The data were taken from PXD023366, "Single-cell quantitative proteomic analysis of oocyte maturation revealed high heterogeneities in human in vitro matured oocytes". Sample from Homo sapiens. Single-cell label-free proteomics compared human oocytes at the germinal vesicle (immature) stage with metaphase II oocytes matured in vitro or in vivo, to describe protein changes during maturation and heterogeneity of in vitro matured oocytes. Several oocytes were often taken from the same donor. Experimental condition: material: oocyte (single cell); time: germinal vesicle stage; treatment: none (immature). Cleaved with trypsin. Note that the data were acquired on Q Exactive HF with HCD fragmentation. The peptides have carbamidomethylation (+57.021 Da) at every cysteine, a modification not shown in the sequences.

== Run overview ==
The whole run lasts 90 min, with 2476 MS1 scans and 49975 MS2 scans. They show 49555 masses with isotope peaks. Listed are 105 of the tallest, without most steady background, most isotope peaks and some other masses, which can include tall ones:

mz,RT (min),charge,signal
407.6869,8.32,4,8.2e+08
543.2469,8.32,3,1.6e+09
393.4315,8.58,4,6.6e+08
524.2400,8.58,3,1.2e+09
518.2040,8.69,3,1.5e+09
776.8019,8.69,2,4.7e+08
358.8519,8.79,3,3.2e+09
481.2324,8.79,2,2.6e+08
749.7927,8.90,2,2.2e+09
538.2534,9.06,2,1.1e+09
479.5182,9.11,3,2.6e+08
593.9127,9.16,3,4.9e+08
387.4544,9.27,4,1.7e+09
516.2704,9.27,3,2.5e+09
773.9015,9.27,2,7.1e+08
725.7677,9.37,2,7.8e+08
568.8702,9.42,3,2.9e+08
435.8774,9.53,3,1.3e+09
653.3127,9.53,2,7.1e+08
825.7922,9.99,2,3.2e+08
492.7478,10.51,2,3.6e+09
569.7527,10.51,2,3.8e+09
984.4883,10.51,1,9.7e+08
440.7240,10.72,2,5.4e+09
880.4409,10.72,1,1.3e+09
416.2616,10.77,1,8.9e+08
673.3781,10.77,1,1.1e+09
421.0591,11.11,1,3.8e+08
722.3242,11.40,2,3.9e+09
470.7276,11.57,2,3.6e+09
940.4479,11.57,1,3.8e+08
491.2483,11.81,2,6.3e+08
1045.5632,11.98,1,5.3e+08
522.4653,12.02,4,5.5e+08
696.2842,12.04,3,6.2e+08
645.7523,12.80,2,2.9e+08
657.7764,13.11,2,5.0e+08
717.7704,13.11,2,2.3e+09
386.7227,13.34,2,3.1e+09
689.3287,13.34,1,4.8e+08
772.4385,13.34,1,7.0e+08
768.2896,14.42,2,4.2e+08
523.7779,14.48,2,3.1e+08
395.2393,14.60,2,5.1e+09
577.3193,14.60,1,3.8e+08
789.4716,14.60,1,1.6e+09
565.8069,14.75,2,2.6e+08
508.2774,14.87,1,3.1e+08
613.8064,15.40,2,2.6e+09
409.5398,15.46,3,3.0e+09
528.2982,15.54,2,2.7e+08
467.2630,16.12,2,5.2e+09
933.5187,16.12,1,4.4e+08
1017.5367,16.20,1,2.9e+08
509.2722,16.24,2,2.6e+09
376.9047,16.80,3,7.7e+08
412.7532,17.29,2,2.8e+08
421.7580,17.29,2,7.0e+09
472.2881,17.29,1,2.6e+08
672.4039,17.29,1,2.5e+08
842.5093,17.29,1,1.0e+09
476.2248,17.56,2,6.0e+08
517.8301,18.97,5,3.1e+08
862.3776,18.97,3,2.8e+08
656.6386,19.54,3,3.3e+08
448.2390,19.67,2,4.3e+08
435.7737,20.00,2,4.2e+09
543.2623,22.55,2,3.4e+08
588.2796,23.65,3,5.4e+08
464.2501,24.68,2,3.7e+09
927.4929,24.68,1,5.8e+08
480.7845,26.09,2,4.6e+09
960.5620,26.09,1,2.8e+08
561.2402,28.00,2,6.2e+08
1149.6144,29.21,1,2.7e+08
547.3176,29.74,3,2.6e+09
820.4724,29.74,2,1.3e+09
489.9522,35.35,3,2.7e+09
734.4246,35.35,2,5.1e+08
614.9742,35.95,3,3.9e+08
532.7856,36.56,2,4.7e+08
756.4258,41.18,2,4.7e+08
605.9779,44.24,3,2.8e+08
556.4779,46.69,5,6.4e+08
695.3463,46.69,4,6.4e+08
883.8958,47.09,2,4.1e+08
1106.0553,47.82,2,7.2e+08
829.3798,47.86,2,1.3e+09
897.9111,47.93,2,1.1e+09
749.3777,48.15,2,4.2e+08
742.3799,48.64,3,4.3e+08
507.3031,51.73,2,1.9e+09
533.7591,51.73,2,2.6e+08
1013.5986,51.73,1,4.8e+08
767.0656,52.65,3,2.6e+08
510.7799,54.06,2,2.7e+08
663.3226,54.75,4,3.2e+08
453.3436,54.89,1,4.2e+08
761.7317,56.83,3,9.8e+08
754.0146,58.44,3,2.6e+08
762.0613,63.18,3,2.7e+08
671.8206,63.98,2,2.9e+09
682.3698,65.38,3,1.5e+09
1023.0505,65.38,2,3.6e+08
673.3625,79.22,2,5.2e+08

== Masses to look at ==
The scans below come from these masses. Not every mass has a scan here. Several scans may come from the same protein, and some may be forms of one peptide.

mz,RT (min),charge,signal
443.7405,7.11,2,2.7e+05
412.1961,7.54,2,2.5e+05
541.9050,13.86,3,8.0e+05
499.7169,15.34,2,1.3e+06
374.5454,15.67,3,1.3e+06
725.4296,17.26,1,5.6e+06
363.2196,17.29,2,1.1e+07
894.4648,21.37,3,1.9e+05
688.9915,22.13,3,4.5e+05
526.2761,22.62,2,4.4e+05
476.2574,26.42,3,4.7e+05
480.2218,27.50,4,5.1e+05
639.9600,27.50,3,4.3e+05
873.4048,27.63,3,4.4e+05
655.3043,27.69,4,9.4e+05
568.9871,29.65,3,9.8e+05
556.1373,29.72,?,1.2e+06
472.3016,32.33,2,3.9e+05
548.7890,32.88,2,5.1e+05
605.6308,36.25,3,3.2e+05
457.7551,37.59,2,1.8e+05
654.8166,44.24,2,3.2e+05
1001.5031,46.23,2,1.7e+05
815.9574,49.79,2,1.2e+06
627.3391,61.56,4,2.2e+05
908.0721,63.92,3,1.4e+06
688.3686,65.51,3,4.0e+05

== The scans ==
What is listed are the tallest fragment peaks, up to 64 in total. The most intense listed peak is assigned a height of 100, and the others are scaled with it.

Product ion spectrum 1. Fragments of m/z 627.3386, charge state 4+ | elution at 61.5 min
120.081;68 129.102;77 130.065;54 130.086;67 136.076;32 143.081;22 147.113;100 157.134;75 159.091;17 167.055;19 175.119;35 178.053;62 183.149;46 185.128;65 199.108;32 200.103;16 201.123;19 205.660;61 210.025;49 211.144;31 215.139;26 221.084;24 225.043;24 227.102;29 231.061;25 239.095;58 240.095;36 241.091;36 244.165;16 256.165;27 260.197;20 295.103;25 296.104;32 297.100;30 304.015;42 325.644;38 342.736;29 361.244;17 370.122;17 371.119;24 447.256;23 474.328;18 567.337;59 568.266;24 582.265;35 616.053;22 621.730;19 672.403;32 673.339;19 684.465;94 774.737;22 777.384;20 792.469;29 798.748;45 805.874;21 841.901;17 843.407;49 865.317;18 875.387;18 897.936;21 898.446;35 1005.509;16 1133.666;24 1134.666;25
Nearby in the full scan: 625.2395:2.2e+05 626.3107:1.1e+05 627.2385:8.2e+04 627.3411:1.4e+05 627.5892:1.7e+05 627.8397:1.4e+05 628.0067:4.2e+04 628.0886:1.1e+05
Sequences that fit: {"IAAAGLDVTSPEPLPTNHPLLTLK with a calcium ion in place of two protons (+37.947 Da) (unlocalised)": "low, 40%"}
Fragment ions: 129.10 -> y1-H2O; 130.09 -> y1-NH3; 147.11 -> y1; 157.13 -> a2; 185.13 -> b2; 200.10 -> internal AAG; 256.17 -> b3; 260.20 -> y2; 342.74 -> y6++; 361.24 -> y3; 474.33 -> y4; 567.34 -> y10++; 672.40 -> y12++; 684.47 -> y6; 774.74 -> y22+++; 1005.51 -> y18++; 1133.67 -> y10; 1134.67 -> y10 13C

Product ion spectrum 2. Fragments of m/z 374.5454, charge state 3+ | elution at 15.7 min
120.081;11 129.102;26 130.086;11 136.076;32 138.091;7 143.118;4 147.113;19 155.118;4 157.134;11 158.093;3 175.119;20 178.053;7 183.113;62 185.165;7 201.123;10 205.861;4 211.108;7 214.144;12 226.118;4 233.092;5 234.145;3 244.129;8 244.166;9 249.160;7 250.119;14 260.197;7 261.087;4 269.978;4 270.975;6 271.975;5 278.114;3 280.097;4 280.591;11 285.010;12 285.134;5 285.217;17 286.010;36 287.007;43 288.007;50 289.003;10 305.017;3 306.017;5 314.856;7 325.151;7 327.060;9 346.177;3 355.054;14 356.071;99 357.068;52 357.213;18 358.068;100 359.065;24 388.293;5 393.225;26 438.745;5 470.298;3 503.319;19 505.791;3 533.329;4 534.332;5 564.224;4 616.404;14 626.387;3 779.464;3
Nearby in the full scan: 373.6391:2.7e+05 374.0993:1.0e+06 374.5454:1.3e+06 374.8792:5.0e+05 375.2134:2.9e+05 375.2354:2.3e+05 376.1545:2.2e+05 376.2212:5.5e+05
Sequences that fit: {"EVNYIDKIK": "fairly high, 90%"}
Fragment ions: 129.10 -> y1-H2O; 130.09 -> y1-NH3; 136.08 -> imm Y; 147.11 -> y1; 201.12 -> a2; 211.11 -> b2-H2O; 260.20 -> y2; 325.15 -> b3-H2O; 388.29 -> y3; 438.75 -> y7-NH3++; 503.32 -> y4; 616.40 -> y5; 779.46 -> y6

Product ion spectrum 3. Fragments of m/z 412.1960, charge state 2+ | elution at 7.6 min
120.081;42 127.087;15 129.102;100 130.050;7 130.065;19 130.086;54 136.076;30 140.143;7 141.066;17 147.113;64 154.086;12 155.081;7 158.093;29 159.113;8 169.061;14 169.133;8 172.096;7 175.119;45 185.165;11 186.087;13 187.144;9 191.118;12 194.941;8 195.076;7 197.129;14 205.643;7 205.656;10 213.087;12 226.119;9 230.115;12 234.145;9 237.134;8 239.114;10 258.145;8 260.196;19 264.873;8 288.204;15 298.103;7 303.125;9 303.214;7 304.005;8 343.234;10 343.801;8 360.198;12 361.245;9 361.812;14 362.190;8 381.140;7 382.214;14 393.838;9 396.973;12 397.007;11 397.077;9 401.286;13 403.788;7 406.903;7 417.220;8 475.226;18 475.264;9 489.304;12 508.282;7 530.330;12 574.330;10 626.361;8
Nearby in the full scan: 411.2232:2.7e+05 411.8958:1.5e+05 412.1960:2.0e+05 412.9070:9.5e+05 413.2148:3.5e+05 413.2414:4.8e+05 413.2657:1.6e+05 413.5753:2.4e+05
Sequences that fit: {"EGEM(ox)TLK": "high, 99%"}
Fragment ions: 129.10 -> y1-H2O; 130.09 -> y1-NH3; 147.11 -> y1; 169.06 -> b2-H2O; 260.20 -> y2; 298.10 -> b3-H2O; 343.23 -> y3-H2O; 361.25 -> y3; 508.28 -> y4

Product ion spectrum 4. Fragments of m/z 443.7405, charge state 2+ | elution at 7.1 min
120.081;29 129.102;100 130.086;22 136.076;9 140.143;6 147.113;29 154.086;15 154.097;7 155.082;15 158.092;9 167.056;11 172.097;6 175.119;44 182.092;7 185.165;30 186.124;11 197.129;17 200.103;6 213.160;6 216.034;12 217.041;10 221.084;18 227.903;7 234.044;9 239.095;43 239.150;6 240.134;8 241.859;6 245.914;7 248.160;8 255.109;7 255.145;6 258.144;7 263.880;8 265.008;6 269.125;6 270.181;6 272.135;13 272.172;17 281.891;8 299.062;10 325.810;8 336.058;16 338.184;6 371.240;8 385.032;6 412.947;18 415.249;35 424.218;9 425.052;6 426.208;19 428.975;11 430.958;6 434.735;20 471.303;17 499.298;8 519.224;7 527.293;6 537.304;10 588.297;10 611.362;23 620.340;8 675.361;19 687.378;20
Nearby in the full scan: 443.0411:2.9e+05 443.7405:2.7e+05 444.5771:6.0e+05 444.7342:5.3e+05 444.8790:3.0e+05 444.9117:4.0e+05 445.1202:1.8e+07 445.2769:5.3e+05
Sequences that fit: {"QASTQVPR": "high, 99%"}
Fragment ions: 158.09 -> y1-NH3; 175.12 -> y1; 182.09 -> b2-H2O; 200.10 -> b2; 255.15 -> y2-NH3; 269.13 -> b3-H2O; 272.17 -> y2; 371.24 -> y3; 434.74 -> prec-H2O++; 499.30 -> y4; 687.38 -> y6

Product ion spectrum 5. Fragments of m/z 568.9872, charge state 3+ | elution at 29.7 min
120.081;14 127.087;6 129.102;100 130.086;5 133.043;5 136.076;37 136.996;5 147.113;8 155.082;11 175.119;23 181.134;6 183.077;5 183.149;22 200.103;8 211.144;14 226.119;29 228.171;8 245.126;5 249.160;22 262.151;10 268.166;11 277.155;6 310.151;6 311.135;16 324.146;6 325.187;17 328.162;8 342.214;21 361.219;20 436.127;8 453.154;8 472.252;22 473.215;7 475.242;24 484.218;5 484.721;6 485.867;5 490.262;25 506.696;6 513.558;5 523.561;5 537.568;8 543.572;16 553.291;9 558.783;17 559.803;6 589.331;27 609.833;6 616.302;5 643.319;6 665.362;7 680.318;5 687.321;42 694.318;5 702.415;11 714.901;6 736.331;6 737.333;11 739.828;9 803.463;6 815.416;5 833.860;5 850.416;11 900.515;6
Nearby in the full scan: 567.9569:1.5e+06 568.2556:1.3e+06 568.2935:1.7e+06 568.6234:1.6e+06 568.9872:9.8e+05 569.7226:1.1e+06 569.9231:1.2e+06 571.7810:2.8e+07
Sequences that fit: {"LYPLIHDVHTQLAGK": "fairly high, 90%"}
Fragment ions: 129.10 -> y1-H2O; 130.09 -> y1-NH3; 136.08 -> imm Y; 147.11 -> y1; 249.16 -> a2; 277.16 -> b2; 553.29 -> y10++; 609.83 -> y11++; 714.90 -> y13++

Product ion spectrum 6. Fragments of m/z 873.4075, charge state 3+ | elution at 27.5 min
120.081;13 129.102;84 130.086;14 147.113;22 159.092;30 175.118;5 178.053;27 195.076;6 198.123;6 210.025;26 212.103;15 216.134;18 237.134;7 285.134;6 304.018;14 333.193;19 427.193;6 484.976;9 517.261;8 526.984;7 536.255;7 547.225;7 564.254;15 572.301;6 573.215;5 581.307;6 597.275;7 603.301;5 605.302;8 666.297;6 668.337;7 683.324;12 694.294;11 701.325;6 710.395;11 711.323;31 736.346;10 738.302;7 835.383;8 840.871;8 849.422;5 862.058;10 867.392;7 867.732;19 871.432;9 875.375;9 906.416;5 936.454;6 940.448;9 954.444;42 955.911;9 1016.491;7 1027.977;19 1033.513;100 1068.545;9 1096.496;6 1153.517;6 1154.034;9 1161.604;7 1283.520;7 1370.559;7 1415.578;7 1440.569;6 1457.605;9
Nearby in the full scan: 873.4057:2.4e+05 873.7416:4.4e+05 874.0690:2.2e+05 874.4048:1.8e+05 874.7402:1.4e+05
Sequences that fit: {"NPTNHFPSSEGDSSKPSLMSNAWK": "high, 99%"}
Fragment ions: 120.08 -> imm F; 129.10 -> y1-H2O; 130.09 -> y1-NH3; 147.11 -> y1; 159.09 -> imm W; 195.08 -> b2-NH3; 198.12 -> internal SK-H2O; 212.10 -> b2; 216.13 -> internal SK; 285.13 -> internal HF; 333.19 -> y2; 427.19 -> b4; 517.26 -> y9++; 536.26 -> a5; 547.23 -> b5-NH3; 564.25 -> b5; 572.30 -> y10-H2O++; 573.22 -> internal PSSEGD; 581.31 -> y10++; 597.28 -> internal PTNHF; 605.30 -> y5; 668.34 -> y12++; 683.32 -> a6; 694.29 -> b6-NH3; 711.32 -> b6; 736.35 -> y6; 835.38 -> y23+++; 849.42 -> y7; 867.39 -> prec-H2O+++; 867.73 -> prec-NH3+++; 936.45 -> y8; 954.44 -> y18++; 1016.49 -> y9-NH3; 1027.98 -> y19++; 1033.51 -> y9; 1096.50 -> y20++; 1153.52 -> y21++; 1161.60 -> y10; 1283.52 -> b12; 1370.56 -> b13; 1440.57 -> b14-NH3; 1457.61 -> b14

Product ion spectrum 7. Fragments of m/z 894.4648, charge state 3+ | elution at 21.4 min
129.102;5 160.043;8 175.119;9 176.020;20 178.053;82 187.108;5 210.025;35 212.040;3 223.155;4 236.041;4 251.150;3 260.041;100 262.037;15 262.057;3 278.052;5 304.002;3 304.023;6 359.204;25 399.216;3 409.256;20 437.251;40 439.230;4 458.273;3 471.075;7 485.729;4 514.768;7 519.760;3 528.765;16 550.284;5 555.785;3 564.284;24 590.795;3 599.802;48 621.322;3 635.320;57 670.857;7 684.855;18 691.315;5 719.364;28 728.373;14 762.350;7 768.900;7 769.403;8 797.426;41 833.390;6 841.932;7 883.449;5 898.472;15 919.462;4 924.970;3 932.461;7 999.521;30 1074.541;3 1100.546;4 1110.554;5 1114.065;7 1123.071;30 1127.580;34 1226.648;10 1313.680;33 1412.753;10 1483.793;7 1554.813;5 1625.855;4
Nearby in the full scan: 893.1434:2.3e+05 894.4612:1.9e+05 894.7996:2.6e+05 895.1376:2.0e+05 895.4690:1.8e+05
Sequences that fit: {"SVLHPPGSGSHAAAVSVQTTPQNVPSR": "high, 99%"}
Fragment ions: 175.12 -> y1; 187.11 -> b2; 223.16 -> internal LH-CO; 251.15 -> internal LH; 359.20 -> y3; 399.22 -> y7++; 409.26 -> a4; 437.25 -> b4; 439.23 -> internal PQNV; 458.27 -> y4; 519.76 -> b11-H2O++; 528.77 -> b11++; 555.79 -> y10-NH3++; 564.28 -> b12++; 590.80 -> b13-H2O++; 599.80 -> b13++; 635.32 -> b14++; 684.86 -> b15++; 719.36 -> b16-H2O++; 728.37 -> b16++; 768.90 -> b17-H2O++; 769.40 -> y15-NH3++; 797.43 -> y7; 841.93 -> b18++; 883.45 -> b19-H2O++; 898.47 -> y8; 919.46 -> b10; 999.52 -> y9; 1074.54 -> y22++; 1110.55 -> y10-NH3; 1114.07 -> y23-H2O++; 1123.07 -> y23++; 1226.65 -> y11; 1313.68 -> y12; 1412.75 -> y13; 1483.79 -> y14; 1554.81 -> b17; 1625.86 -> y16

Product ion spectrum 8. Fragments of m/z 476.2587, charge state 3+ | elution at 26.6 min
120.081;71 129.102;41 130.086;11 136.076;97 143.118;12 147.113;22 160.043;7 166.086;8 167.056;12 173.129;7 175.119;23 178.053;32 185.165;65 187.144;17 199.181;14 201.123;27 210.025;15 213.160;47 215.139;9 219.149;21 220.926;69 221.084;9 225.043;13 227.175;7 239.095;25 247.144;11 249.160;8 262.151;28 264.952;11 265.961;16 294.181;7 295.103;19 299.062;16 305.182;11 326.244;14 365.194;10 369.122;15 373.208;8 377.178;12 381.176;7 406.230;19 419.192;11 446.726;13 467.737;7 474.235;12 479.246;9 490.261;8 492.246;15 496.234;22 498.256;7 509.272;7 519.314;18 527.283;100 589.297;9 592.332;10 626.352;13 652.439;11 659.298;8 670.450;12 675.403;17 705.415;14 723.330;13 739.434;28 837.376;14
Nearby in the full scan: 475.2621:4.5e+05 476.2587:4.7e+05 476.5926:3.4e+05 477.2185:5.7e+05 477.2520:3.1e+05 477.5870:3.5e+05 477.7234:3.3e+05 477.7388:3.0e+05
Sequences that fit: {"KEFSPYGVITSAK": "high, 99%"}
Fragment ions: 120.08 -> imm F; 129.10 -> y1-H2O; 130.09 -> y1-NH3; 136.08 -> imm Y; 147.11 -> y1; 201.12 -> y2-NH3; 305.18 -> y3; 406.23 -> y4; 474.24 -> b4-H2O; 492.25 -> b4; 519.31 -> y5; 589.30 -> b5; 675.40 -> y7
Likely also present: VLLVPGPEK/2 at m/z 476.30, with 213.16 -> b2; 326.24 -> b3; 373.21 -> y3; 527.28 -> y5; 626.35 -> y6; 739.43 -> y7

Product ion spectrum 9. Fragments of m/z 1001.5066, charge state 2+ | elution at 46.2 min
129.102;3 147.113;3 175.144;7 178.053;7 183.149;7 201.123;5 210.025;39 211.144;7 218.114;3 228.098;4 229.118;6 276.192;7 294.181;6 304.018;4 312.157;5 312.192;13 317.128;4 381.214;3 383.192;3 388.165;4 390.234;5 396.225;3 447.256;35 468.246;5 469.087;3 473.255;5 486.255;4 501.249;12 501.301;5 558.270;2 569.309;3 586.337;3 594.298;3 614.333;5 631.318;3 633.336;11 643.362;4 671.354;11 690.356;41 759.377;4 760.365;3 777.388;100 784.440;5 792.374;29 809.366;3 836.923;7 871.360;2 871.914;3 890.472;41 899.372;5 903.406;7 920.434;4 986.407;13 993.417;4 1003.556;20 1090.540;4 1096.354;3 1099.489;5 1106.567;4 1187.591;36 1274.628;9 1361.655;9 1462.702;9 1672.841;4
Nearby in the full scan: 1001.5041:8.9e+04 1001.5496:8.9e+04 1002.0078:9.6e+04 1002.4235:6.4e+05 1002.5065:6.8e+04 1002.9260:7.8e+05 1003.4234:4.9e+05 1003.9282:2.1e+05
Sequences that fit: {"EVTPLTSSPGIQPSCGMIK": "high, 99%"}
Fragment ions: 129.10 -> y1-H2O; 147.11 -> y1; 201.12 -> a2; 229.12 -> b2; 294.18 -> internal TPL-H2O; 312.16 -> b3-H2O; 312.19 -> internal TPL; 396.23 -> internal PGIQ; 486.26 -> internal PLTSS; 594.30 -> y11++; 792.37 -> y7; 836.92 -> y16++; 903.41 -> y8-NH3; 920.43 -> y8; 1090.54 -> y10; 1187.59 -> y11; 1274.63 -> y12; 1361.66 -> y13; 1462.70 -> y14; 1672.84 -> y16

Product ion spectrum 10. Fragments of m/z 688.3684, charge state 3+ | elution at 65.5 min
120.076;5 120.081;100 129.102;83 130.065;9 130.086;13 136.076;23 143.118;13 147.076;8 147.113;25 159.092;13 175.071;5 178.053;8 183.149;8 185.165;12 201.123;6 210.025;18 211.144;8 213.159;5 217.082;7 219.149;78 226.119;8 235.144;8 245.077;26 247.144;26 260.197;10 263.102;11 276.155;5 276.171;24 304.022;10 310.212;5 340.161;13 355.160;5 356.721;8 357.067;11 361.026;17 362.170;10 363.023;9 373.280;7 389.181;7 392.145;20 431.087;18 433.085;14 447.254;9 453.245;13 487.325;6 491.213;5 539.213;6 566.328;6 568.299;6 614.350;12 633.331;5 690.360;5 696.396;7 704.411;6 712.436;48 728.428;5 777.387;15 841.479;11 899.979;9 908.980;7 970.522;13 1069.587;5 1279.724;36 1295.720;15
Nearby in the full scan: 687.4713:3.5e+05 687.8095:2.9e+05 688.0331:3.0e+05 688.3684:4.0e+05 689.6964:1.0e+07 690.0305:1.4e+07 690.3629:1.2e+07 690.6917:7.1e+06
Sequences that fit: no reliable match

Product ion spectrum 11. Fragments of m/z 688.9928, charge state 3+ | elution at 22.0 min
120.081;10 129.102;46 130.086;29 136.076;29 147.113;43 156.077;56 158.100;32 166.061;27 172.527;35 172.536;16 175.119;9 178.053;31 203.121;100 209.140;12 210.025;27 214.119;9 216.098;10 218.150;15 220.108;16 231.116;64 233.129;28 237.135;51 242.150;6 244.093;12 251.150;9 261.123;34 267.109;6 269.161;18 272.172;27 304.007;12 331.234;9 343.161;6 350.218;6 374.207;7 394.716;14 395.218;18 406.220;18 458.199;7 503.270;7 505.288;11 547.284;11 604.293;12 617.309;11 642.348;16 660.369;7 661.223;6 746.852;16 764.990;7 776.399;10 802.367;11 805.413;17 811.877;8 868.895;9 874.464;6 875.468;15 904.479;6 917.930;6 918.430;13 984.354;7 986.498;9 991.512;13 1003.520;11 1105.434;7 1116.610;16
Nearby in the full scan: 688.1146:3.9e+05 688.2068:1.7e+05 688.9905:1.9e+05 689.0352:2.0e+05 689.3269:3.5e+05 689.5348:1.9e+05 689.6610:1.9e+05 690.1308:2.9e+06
Sequences that fit: {"MVVNEGSDGGQSVYHVHLH": "high, 99%"}
Fragment ions: 136.08 -> imm Y; 156.08 -> y1; 203.12 -> a2; 231.12 -> b2; 251.15 -> y2-H2O; 269.16 -> y2; 343.16 -> internal VNE; 350.22 -> internal VHL; 406.22 -> y3; 505.29 -> y4; 617.31 -> y11++; 642.35 -> y5; 746.85 -> y14++; 802.37 -> y15-H2O++; 805.41 -> y6; 904.48 -> y7; 917.93 -> y17++; 918.43 -> y17++ 13C; 991.51 -> y8

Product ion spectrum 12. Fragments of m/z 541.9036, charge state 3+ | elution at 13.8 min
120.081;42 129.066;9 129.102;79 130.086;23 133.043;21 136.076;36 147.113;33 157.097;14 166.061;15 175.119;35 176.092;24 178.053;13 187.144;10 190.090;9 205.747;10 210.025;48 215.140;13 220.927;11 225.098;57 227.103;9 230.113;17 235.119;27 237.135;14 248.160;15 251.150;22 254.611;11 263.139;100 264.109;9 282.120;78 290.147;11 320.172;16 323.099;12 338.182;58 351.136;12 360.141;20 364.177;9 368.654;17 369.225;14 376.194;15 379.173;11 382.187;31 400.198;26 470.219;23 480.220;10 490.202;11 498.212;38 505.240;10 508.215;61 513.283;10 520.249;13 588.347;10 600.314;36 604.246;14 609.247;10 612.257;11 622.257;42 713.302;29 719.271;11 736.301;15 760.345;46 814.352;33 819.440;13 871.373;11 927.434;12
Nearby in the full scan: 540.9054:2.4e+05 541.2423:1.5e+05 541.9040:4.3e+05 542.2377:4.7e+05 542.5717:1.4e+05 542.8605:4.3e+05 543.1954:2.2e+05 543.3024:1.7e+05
Sequences that fit: {"HSGPENNQCSLHPF": "high, 99%"}
Fragment ions: 120.08 -> imm F; 133.04 -> imm C(cam); 190.09 -> b4++; 225.10 -> b2; 227.10 -> internal PE; 235.12 -> internal HP; 251.15 -> internal LH; 254.61 -> b5++; 263.14 -> y2; 264.11 -> b3-H2O; 282.12 -> b3; 320.17 -> internal SLH-H2O; 338.18 -> internal SLH; 360.14 -> b7-NH3++; 368.65 -> b7++; 379.17 -> b4; 382.19 -> y3-H2O; 400.20 -> y3; 480.22 -> a5; 490.20 -> b5-H2O; 498.21 -> internal CSLH; 508.22 -> b5; 513.28 -> y4; 600.31 -> y5; 604.25 -> b6-H2O; 622.26 -> b6; 719.27 -> b7-NH3; 736.30 -> b7; 760.35 -> y6; 871.37 -> y7-NH3

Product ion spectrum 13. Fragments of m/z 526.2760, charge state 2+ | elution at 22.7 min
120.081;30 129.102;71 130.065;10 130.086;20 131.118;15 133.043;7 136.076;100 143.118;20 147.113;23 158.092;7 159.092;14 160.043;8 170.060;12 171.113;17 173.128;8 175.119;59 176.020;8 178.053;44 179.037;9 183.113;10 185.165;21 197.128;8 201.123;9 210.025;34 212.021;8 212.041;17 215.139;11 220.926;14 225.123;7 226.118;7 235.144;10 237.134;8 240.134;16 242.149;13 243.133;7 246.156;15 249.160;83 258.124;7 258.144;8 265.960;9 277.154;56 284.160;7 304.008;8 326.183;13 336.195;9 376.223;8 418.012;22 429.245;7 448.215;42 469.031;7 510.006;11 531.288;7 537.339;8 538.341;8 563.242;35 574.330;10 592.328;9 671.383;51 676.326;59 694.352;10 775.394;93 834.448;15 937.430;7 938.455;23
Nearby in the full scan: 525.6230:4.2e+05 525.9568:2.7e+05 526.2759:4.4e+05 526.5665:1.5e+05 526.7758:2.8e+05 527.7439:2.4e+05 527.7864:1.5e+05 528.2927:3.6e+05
Sequences that fit: {"IYVIDSADR": "high, 99%"}
Fragment ions: 136.08 -> imm Y; 158.09 -> y1-NH3; 175.12 -> y1; 249.16 -> a2; 277.15 -> b2; 376.22 -> b3; 448.22 -> y4; 563.24 -> y5; 676.33 -> y6; 775.39 -> y7; 938.46 -> y8

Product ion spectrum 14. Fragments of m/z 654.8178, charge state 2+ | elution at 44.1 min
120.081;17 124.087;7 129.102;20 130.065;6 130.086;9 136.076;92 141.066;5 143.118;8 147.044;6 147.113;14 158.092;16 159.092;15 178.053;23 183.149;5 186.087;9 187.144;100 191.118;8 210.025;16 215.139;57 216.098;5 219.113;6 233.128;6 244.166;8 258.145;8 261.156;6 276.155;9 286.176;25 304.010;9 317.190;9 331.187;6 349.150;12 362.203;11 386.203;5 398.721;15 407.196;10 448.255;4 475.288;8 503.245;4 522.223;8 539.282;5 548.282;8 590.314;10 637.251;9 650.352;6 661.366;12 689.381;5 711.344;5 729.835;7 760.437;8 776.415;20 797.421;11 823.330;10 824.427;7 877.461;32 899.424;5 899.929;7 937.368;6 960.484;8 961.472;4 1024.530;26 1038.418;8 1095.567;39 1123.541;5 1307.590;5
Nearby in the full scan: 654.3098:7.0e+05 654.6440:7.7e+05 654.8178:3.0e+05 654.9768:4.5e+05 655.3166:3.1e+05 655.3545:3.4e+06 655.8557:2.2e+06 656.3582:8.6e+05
Sequences that fit: {"NAYYFFVQEK": "high, 99%"}
Fragment ions: 120.08 -> imm F; 129.10 -> y1-H2O; 130.09 -> y1-NH3; 136.08 -> imm Y; 147.11 -> y1; 158.09 -> a2; 186.09 -> b2; 258.15 -> y2-H2O; 276.16 -> y2; 349.15 -> b3; 386.20 -> y3-H2O; 650.35 -> y5; 797.42 -> y6; 960.48 -> y7; 1123.54 -> y8
Likely also present: TLAFTSVDLTNK/2 at m/z 655.36, with 215.14 -> b2; 261.16 -> y2; 286.18 -> b3; 362.20 -> y3; 475.29 -> y4; 590.31 -> y5; 689.38 -> y6; 776.42 -> y7; 877.46 -> y8; 1024.53 -> y9; 1095.57 -> y10

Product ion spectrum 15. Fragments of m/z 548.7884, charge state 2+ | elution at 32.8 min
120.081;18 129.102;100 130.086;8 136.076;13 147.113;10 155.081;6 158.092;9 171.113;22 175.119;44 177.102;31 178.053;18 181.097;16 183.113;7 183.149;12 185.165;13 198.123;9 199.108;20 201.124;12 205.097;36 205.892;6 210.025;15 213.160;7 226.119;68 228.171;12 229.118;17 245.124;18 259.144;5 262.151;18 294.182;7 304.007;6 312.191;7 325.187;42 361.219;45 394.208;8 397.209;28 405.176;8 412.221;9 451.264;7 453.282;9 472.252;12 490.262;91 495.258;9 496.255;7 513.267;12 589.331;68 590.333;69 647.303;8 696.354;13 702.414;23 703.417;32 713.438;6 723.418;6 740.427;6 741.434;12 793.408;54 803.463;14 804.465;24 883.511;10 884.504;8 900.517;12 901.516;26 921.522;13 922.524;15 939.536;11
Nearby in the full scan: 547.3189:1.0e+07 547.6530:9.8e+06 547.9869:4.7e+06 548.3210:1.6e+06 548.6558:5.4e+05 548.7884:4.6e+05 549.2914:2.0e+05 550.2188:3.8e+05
Sequences that fit: {"GFVPGSYLEK": "fairly high, 90%"}
Fragment ions: 120.08 -> imm F; 129.10 -> y1-H2O; 130.09 -> y1-NH3; 136.08 -> imm Y; 147.11 -> y1; 177.10 -> a2; 205.10 -> b2; 397.21 -> y7++; 696.35 -> y6; 793.41 -> y7

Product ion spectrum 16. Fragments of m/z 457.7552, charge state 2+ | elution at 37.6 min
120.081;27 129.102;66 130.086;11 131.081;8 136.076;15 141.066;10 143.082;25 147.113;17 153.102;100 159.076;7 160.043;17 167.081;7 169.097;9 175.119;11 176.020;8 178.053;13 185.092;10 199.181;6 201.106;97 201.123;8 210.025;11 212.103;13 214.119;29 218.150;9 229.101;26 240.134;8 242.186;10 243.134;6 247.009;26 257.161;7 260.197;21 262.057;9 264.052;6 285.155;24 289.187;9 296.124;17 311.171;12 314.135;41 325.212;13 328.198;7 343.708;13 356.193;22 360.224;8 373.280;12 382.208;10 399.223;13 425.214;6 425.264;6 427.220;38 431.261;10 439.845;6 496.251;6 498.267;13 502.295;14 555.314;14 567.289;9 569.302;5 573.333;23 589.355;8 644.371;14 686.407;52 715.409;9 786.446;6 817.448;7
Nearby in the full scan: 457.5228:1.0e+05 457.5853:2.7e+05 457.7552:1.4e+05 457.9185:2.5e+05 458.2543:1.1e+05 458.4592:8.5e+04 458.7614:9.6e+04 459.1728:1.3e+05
Sequences that fit: {"PMPSELKL": "high, 98%"}
Fragment ions: 201.11 -> a2; 229.10 -> b2; 242.19 -> y2-H2O; 260.20 -> y2; 296.12 -> internal PSE-H2O; 314.14 -> internal PSE; 343.71 -> y6++; 373.28 -> y3; 427.22 -> internal PSEL; 555.31 -> internal PSELK; 589.36 -> y5; 686.41 -> y6; 817.45 -> y7

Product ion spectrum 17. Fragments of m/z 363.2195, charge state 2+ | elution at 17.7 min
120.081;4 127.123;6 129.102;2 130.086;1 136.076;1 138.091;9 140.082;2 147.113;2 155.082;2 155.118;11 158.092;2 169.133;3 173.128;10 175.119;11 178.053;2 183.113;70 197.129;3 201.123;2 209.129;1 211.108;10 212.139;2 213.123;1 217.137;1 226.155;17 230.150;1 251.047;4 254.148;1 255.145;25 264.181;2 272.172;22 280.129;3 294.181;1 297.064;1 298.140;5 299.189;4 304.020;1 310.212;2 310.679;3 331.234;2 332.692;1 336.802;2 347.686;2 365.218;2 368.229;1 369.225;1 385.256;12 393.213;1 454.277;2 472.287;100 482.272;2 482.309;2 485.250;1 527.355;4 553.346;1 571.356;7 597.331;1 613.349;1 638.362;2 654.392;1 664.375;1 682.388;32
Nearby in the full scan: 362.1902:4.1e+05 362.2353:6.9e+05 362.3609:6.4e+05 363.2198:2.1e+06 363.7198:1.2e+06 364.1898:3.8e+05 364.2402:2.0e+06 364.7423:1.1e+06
Sequences that fit: {"ATALPPR": "fairly high, 95%"}
Fragment ions: 155.08 -> b2-H2O; 158.09 -> y1-NH3; 175.12 -> y1; 255.15 -> y2-NH3; 272.17 -> y2; 369.23 -> y3; 482.31 -> y4; 553.35 -> y5; 654.39 -> y6

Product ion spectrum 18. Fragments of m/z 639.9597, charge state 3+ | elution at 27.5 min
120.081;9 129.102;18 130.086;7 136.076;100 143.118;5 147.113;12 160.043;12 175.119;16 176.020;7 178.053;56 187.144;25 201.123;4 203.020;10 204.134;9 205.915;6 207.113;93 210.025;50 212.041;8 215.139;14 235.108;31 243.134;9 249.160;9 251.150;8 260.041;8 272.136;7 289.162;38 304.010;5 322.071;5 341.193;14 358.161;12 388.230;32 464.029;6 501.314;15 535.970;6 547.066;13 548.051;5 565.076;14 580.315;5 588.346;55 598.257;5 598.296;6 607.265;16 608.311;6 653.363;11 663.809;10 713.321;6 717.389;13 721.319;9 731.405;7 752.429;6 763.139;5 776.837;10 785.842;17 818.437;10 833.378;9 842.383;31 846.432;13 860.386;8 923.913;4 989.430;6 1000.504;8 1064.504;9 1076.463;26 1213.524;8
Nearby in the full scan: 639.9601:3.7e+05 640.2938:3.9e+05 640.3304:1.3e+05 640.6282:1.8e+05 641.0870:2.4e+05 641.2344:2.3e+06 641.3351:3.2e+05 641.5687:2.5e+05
Sequences that fit: {"AYLEDLHSEFDEQHGK": "high, 99%"}
Fragment ions: 120.08 -> imm F; 129.10 -> y1-H2O; 130.09 -> y1-NH3; 136.08 -> imm Y; 147.11 -> y1; 204.13 -> y2; 207.11 -> a2; 215.14 -> internal LE-CO; 235.11 -> b2; 243.13 -> internal LE; 251.15 -> internal LH; 341.19 -> y3; 358.16 -> internal LED; 598.26 -> y10-H2O++; 598.30 -> y5; 607.27 -> y10++; 663.81 -> y11++; 713.32 -> y6; 721.32 -> y12++; 776.84 -> y13-H2O++; 785.84 -> y13++; 833.38 -> y14-H2O++; 842.38 -> y14++; 860.39 -> y7; 923.91 -> y15++; 989.43 -> y8; 1076.46 -> y9; 1213.52 -> y10

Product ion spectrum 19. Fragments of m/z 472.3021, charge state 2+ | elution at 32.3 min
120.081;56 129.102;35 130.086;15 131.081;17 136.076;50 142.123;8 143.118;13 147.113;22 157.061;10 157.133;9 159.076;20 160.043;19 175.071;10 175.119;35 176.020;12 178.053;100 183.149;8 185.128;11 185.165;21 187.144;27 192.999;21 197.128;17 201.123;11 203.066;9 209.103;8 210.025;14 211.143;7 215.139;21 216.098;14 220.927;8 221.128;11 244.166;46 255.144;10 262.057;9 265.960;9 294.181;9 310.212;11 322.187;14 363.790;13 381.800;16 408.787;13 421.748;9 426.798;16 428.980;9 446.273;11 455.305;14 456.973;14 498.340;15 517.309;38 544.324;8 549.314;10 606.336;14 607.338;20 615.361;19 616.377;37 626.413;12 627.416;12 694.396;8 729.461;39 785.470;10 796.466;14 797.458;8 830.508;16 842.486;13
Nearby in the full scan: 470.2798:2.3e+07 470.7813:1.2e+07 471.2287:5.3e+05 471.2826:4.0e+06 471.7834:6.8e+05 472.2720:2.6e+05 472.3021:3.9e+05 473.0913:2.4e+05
Sequences that fit: {"ITLVASALR": "high, 99%"}
Fragment ions: 175.12 -> y1; 187.14 -> a2; 197.13 -> b2-H2O; 215.14 -> b2; 310.21 -> b3-H2O; 446.27 -> y4; 517.31 -> y5; 616.38 -> y6; 729.46 -> y7; 830.51 -> y8

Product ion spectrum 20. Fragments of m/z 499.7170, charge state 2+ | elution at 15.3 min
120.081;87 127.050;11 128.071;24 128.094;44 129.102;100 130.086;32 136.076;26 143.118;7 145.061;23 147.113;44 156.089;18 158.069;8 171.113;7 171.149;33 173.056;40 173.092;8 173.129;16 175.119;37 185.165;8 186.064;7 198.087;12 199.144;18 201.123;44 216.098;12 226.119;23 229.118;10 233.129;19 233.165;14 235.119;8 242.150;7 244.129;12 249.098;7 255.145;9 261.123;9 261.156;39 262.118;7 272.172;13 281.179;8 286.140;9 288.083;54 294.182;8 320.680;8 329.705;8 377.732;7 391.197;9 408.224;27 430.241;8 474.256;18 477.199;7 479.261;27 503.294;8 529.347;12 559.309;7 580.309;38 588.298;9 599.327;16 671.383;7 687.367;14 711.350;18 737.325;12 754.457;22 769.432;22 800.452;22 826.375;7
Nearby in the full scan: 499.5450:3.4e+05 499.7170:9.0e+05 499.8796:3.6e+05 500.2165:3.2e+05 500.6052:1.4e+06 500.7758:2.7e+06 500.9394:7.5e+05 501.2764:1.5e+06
Sequences that fit: {"DGDMTAFNK": "high, 99%"}
Fragment ions: 120.08 -> imm F; 129.10 -> y1-H2O; 130.09 -> y1-NH3; 145.06 -> a2; 147.11 -> y1; 173.06 -> b2; 244.13 -> y2-NH3; 261.16 -> y2; 288.08 -> b3; 391.20 -> y3-NH3; 408.22 -> y3; 479.26 -> y4; 580.31 -> y5; 711.35 -> y6; 826.38 -> y7

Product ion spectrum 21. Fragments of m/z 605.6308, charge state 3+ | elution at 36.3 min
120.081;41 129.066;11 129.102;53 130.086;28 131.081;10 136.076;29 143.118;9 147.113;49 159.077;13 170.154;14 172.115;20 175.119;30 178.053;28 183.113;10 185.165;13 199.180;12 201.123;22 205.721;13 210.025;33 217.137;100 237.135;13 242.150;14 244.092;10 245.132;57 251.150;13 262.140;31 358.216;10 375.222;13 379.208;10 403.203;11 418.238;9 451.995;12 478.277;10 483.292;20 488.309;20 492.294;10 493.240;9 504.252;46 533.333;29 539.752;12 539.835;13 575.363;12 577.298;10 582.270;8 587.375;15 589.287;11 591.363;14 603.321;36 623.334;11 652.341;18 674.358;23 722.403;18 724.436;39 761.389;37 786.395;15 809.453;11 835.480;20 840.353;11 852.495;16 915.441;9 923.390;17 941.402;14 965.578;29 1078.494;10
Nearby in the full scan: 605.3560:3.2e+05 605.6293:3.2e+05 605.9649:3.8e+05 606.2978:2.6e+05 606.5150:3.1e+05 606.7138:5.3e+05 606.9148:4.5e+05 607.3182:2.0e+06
Sequences that fit: {"MAEHLEETLSAVTNNR": "high, 99%"}
Fragment ions: 175.12 -> y1; 403.20 -> y3; 504.25 -> y4; 582.27 -> b5; 603.32 -> y5; 674.36 -> y6; 761.39 -> y7; 840.35 -> b7; 923.39 -> b8-H2O; 941.40 -> b8

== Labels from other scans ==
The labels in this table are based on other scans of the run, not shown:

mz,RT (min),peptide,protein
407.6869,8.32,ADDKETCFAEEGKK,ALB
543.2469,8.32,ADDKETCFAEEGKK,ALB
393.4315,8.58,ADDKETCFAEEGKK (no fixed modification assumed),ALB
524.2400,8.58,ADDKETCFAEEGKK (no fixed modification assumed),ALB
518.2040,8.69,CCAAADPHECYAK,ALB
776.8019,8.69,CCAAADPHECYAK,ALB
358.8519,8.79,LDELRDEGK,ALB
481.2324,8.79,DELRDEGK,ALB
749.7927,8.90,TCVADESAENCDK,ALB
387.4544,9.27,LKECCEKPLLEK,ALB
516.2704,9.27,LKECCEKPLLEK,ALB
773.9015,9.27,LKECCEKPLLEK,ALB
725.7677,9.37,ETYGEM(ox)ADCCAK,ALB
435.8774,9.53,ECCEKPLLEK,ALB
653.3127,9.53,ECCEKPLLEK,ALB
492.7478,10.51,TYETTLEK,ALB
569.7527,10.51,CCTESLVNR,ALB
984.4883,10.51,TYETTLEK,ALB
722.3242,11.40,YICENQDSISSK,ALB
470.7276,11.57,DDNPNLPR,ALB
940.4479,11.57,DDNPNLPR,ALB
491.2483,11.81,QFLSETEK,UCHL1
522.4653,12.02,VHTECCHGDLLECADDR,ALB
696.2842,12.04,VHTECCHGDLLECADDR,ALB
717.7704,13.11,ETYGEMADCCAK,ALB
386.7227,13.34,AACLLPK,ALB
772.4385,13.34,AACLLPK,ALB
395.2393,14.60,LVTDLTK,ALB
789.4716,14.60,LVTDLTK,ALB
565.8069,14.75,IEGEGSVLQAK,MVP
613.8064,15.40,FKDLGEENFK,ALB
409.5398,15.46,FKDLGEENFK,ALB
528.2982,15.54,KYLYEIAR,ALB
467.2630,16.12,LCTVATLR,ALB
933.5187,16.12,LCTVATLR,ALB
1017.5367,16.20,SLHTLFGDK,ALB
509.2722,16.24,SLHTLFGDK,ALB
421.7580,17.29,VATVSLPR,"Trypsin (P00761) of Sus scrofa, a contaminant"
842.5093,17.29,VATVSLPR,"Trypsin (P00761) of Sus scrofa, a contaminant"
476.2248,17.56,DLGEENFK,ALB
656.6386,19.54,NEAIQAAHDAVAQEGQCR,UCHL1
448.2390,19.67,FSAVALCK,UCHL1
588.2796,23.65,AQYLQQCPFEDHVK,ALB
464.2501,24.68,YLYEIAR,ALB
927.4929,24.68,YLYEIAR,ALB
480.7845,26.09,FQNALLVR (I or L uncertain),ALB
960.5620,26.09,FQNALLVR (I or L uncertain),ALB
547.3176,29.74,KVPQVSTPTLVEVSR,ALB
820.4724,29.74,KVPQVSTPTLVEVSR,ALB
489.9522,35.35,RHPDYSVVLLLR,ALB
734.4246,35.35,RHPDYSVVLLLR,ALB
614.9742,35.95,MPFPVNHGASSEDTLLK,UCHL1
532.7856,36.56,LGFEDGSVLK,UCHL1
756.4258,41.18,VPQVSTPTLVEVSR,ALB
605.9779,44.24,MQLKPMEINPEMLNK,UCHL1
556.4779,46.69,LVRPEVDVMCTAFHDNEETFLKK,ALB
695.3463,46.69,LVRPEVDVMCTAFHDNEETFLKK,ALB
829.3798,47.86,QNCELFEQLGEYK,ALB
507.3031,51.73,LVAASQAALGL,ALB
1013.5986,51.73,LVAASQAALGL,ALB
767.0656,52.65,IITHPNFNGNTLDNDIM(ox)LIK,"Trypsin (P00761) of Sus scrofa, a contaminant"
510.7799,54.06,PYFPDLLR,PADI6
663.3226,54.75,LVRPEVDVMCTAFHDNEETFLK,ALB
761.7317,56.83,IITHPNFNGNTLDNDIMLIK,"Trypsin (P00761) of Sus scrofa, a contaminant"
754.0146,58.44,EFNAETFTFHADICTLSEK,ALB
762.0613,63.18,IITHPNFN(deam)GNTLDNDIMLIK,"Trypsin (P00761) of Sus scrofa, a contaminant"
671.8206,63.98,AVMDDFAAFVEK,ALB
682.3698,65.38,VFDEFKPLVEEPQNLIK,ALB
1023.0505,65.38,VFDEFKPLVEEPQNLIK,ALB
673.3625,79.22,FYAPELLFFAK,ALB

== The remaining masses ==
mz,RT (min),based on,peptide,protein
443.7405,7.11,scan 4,QASTQVPR,PABPC1L
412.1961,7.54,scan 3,EGEM(ox)TLK,PSMA4
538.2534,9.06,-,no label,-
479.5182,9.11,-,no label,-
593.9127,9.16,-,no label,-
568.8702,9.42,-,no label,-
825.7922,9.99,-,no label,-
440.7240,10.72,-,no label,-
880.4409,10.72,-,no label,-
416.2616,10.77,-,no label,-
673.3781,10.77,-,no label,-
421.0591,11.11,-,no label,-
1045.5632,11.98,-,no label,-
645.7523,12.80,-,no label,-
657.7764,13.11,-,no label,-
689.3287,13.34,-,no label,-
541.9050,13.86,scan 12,HSGPENNQCSLHPF,BMP15
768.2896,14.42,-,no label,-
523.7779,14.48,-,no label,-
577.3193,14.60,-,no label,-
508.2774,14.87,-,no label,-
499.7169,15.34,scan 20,DGDMTAFNK,EIF4ENIF1
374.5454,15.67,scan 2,EVNYIDKIK,CRYZ
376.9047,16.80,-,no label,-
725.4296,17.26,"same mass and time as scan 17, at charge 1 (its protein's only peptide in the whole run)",ATALPPR,S1PR3 (rests on one peptide)
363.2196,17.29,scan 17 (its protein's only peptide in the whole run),ATALPPR,S1PR3 (rests on one peptide)
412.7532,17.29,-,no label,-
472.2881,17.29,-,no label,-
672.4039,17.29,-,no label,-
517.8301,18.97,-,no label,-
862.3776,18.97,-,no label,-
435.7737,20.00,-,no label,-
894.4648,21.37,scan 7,SVLHPPGSGSHAAAVSVQTTPQNVPSR,EIF4ENIF1
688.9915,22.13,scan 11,MVVNEGSDGGQSVYHVHLH,HINT1
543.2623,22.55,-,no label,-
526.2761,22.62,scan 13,IYVIDSADR,ARL3
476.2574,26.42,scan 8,KEFSPYGVITSAK,PABPC1L
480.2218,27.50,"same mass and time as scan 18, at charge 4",AYLEDLHSEFDEQHGK,SEC22B
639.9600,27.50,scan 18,AYLEDLHSEFDEQHGK,SEC22B
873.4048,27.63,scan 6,NPTNHFPSSEGDSSKPSLMSNAWK,BMP15
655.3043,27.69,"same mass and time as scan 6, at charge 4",NPTNHFPSSEGDSSKPSLMSNAWK,BMP15
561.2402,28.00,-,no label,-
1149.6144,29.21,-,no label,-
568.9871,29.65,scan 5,LYPLIHDVHTQLAGK,PABPC1L
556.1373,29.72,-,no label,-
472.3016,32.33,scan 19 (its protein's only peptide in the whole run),ITLVASALR,EZHIP (rests on one peptide)
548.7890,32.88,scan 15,GFVPGSYLEK,PSTPIP1
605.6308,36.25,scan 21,MAEHLEETLSAVTNNR,EIF4ENIF1
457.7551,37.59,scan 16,PMPSELKL,GRHPR
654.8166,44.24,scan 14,NAYYFFVQEK,MAEL
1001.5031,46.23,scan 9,EVTPLTSSPGIQPSCGMIK,PSTPIP1
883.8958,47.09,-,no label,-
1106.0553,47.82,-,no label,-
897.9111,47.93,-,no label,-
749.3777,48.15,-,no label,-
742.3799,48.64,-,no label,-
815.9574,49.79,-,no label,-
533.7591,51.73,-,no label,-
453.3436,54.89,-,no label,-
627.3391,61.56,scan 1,IAAAGLDVTSPEPLPTNHPLLTLK with a calcium ion in place of two protons (+37.947 Da) (unlocalised) (only a guess),"GRHPR, if the peptide is right"
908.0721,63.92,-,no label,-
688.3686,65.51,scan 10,no label,-

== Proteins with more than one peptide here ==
- Scans 4, 5 and 8: 3 peptides of Polyadenylate-binding protein 1-like (PABPC1L, Q4VXU2). These scans cover residues 312-324, 471-478 and 557-571 of its 619 residues.
- Scans 6 and 12: 2 peptides of Bone morphogenetic protein 15 (BMP15, O95972). These scans cover residues 159-182 and 283-296 of its 392 residues.
- Scans 7, 20 and 21: 3 peptides of Eukaryotic translation initiation factor 4E transporter (EIF4ENIF1, Q9NRA8). These scans cover residues 458-473, 478-486 and 905-931 of its 985 residues.
- Scans 9 and 15: 2 peptides of Proline-serine-threonine phosphatase-interacting protein 1 (PSTPIP1, O43586). These scans cover residues 291-309 and 406-415 of its 416 residues.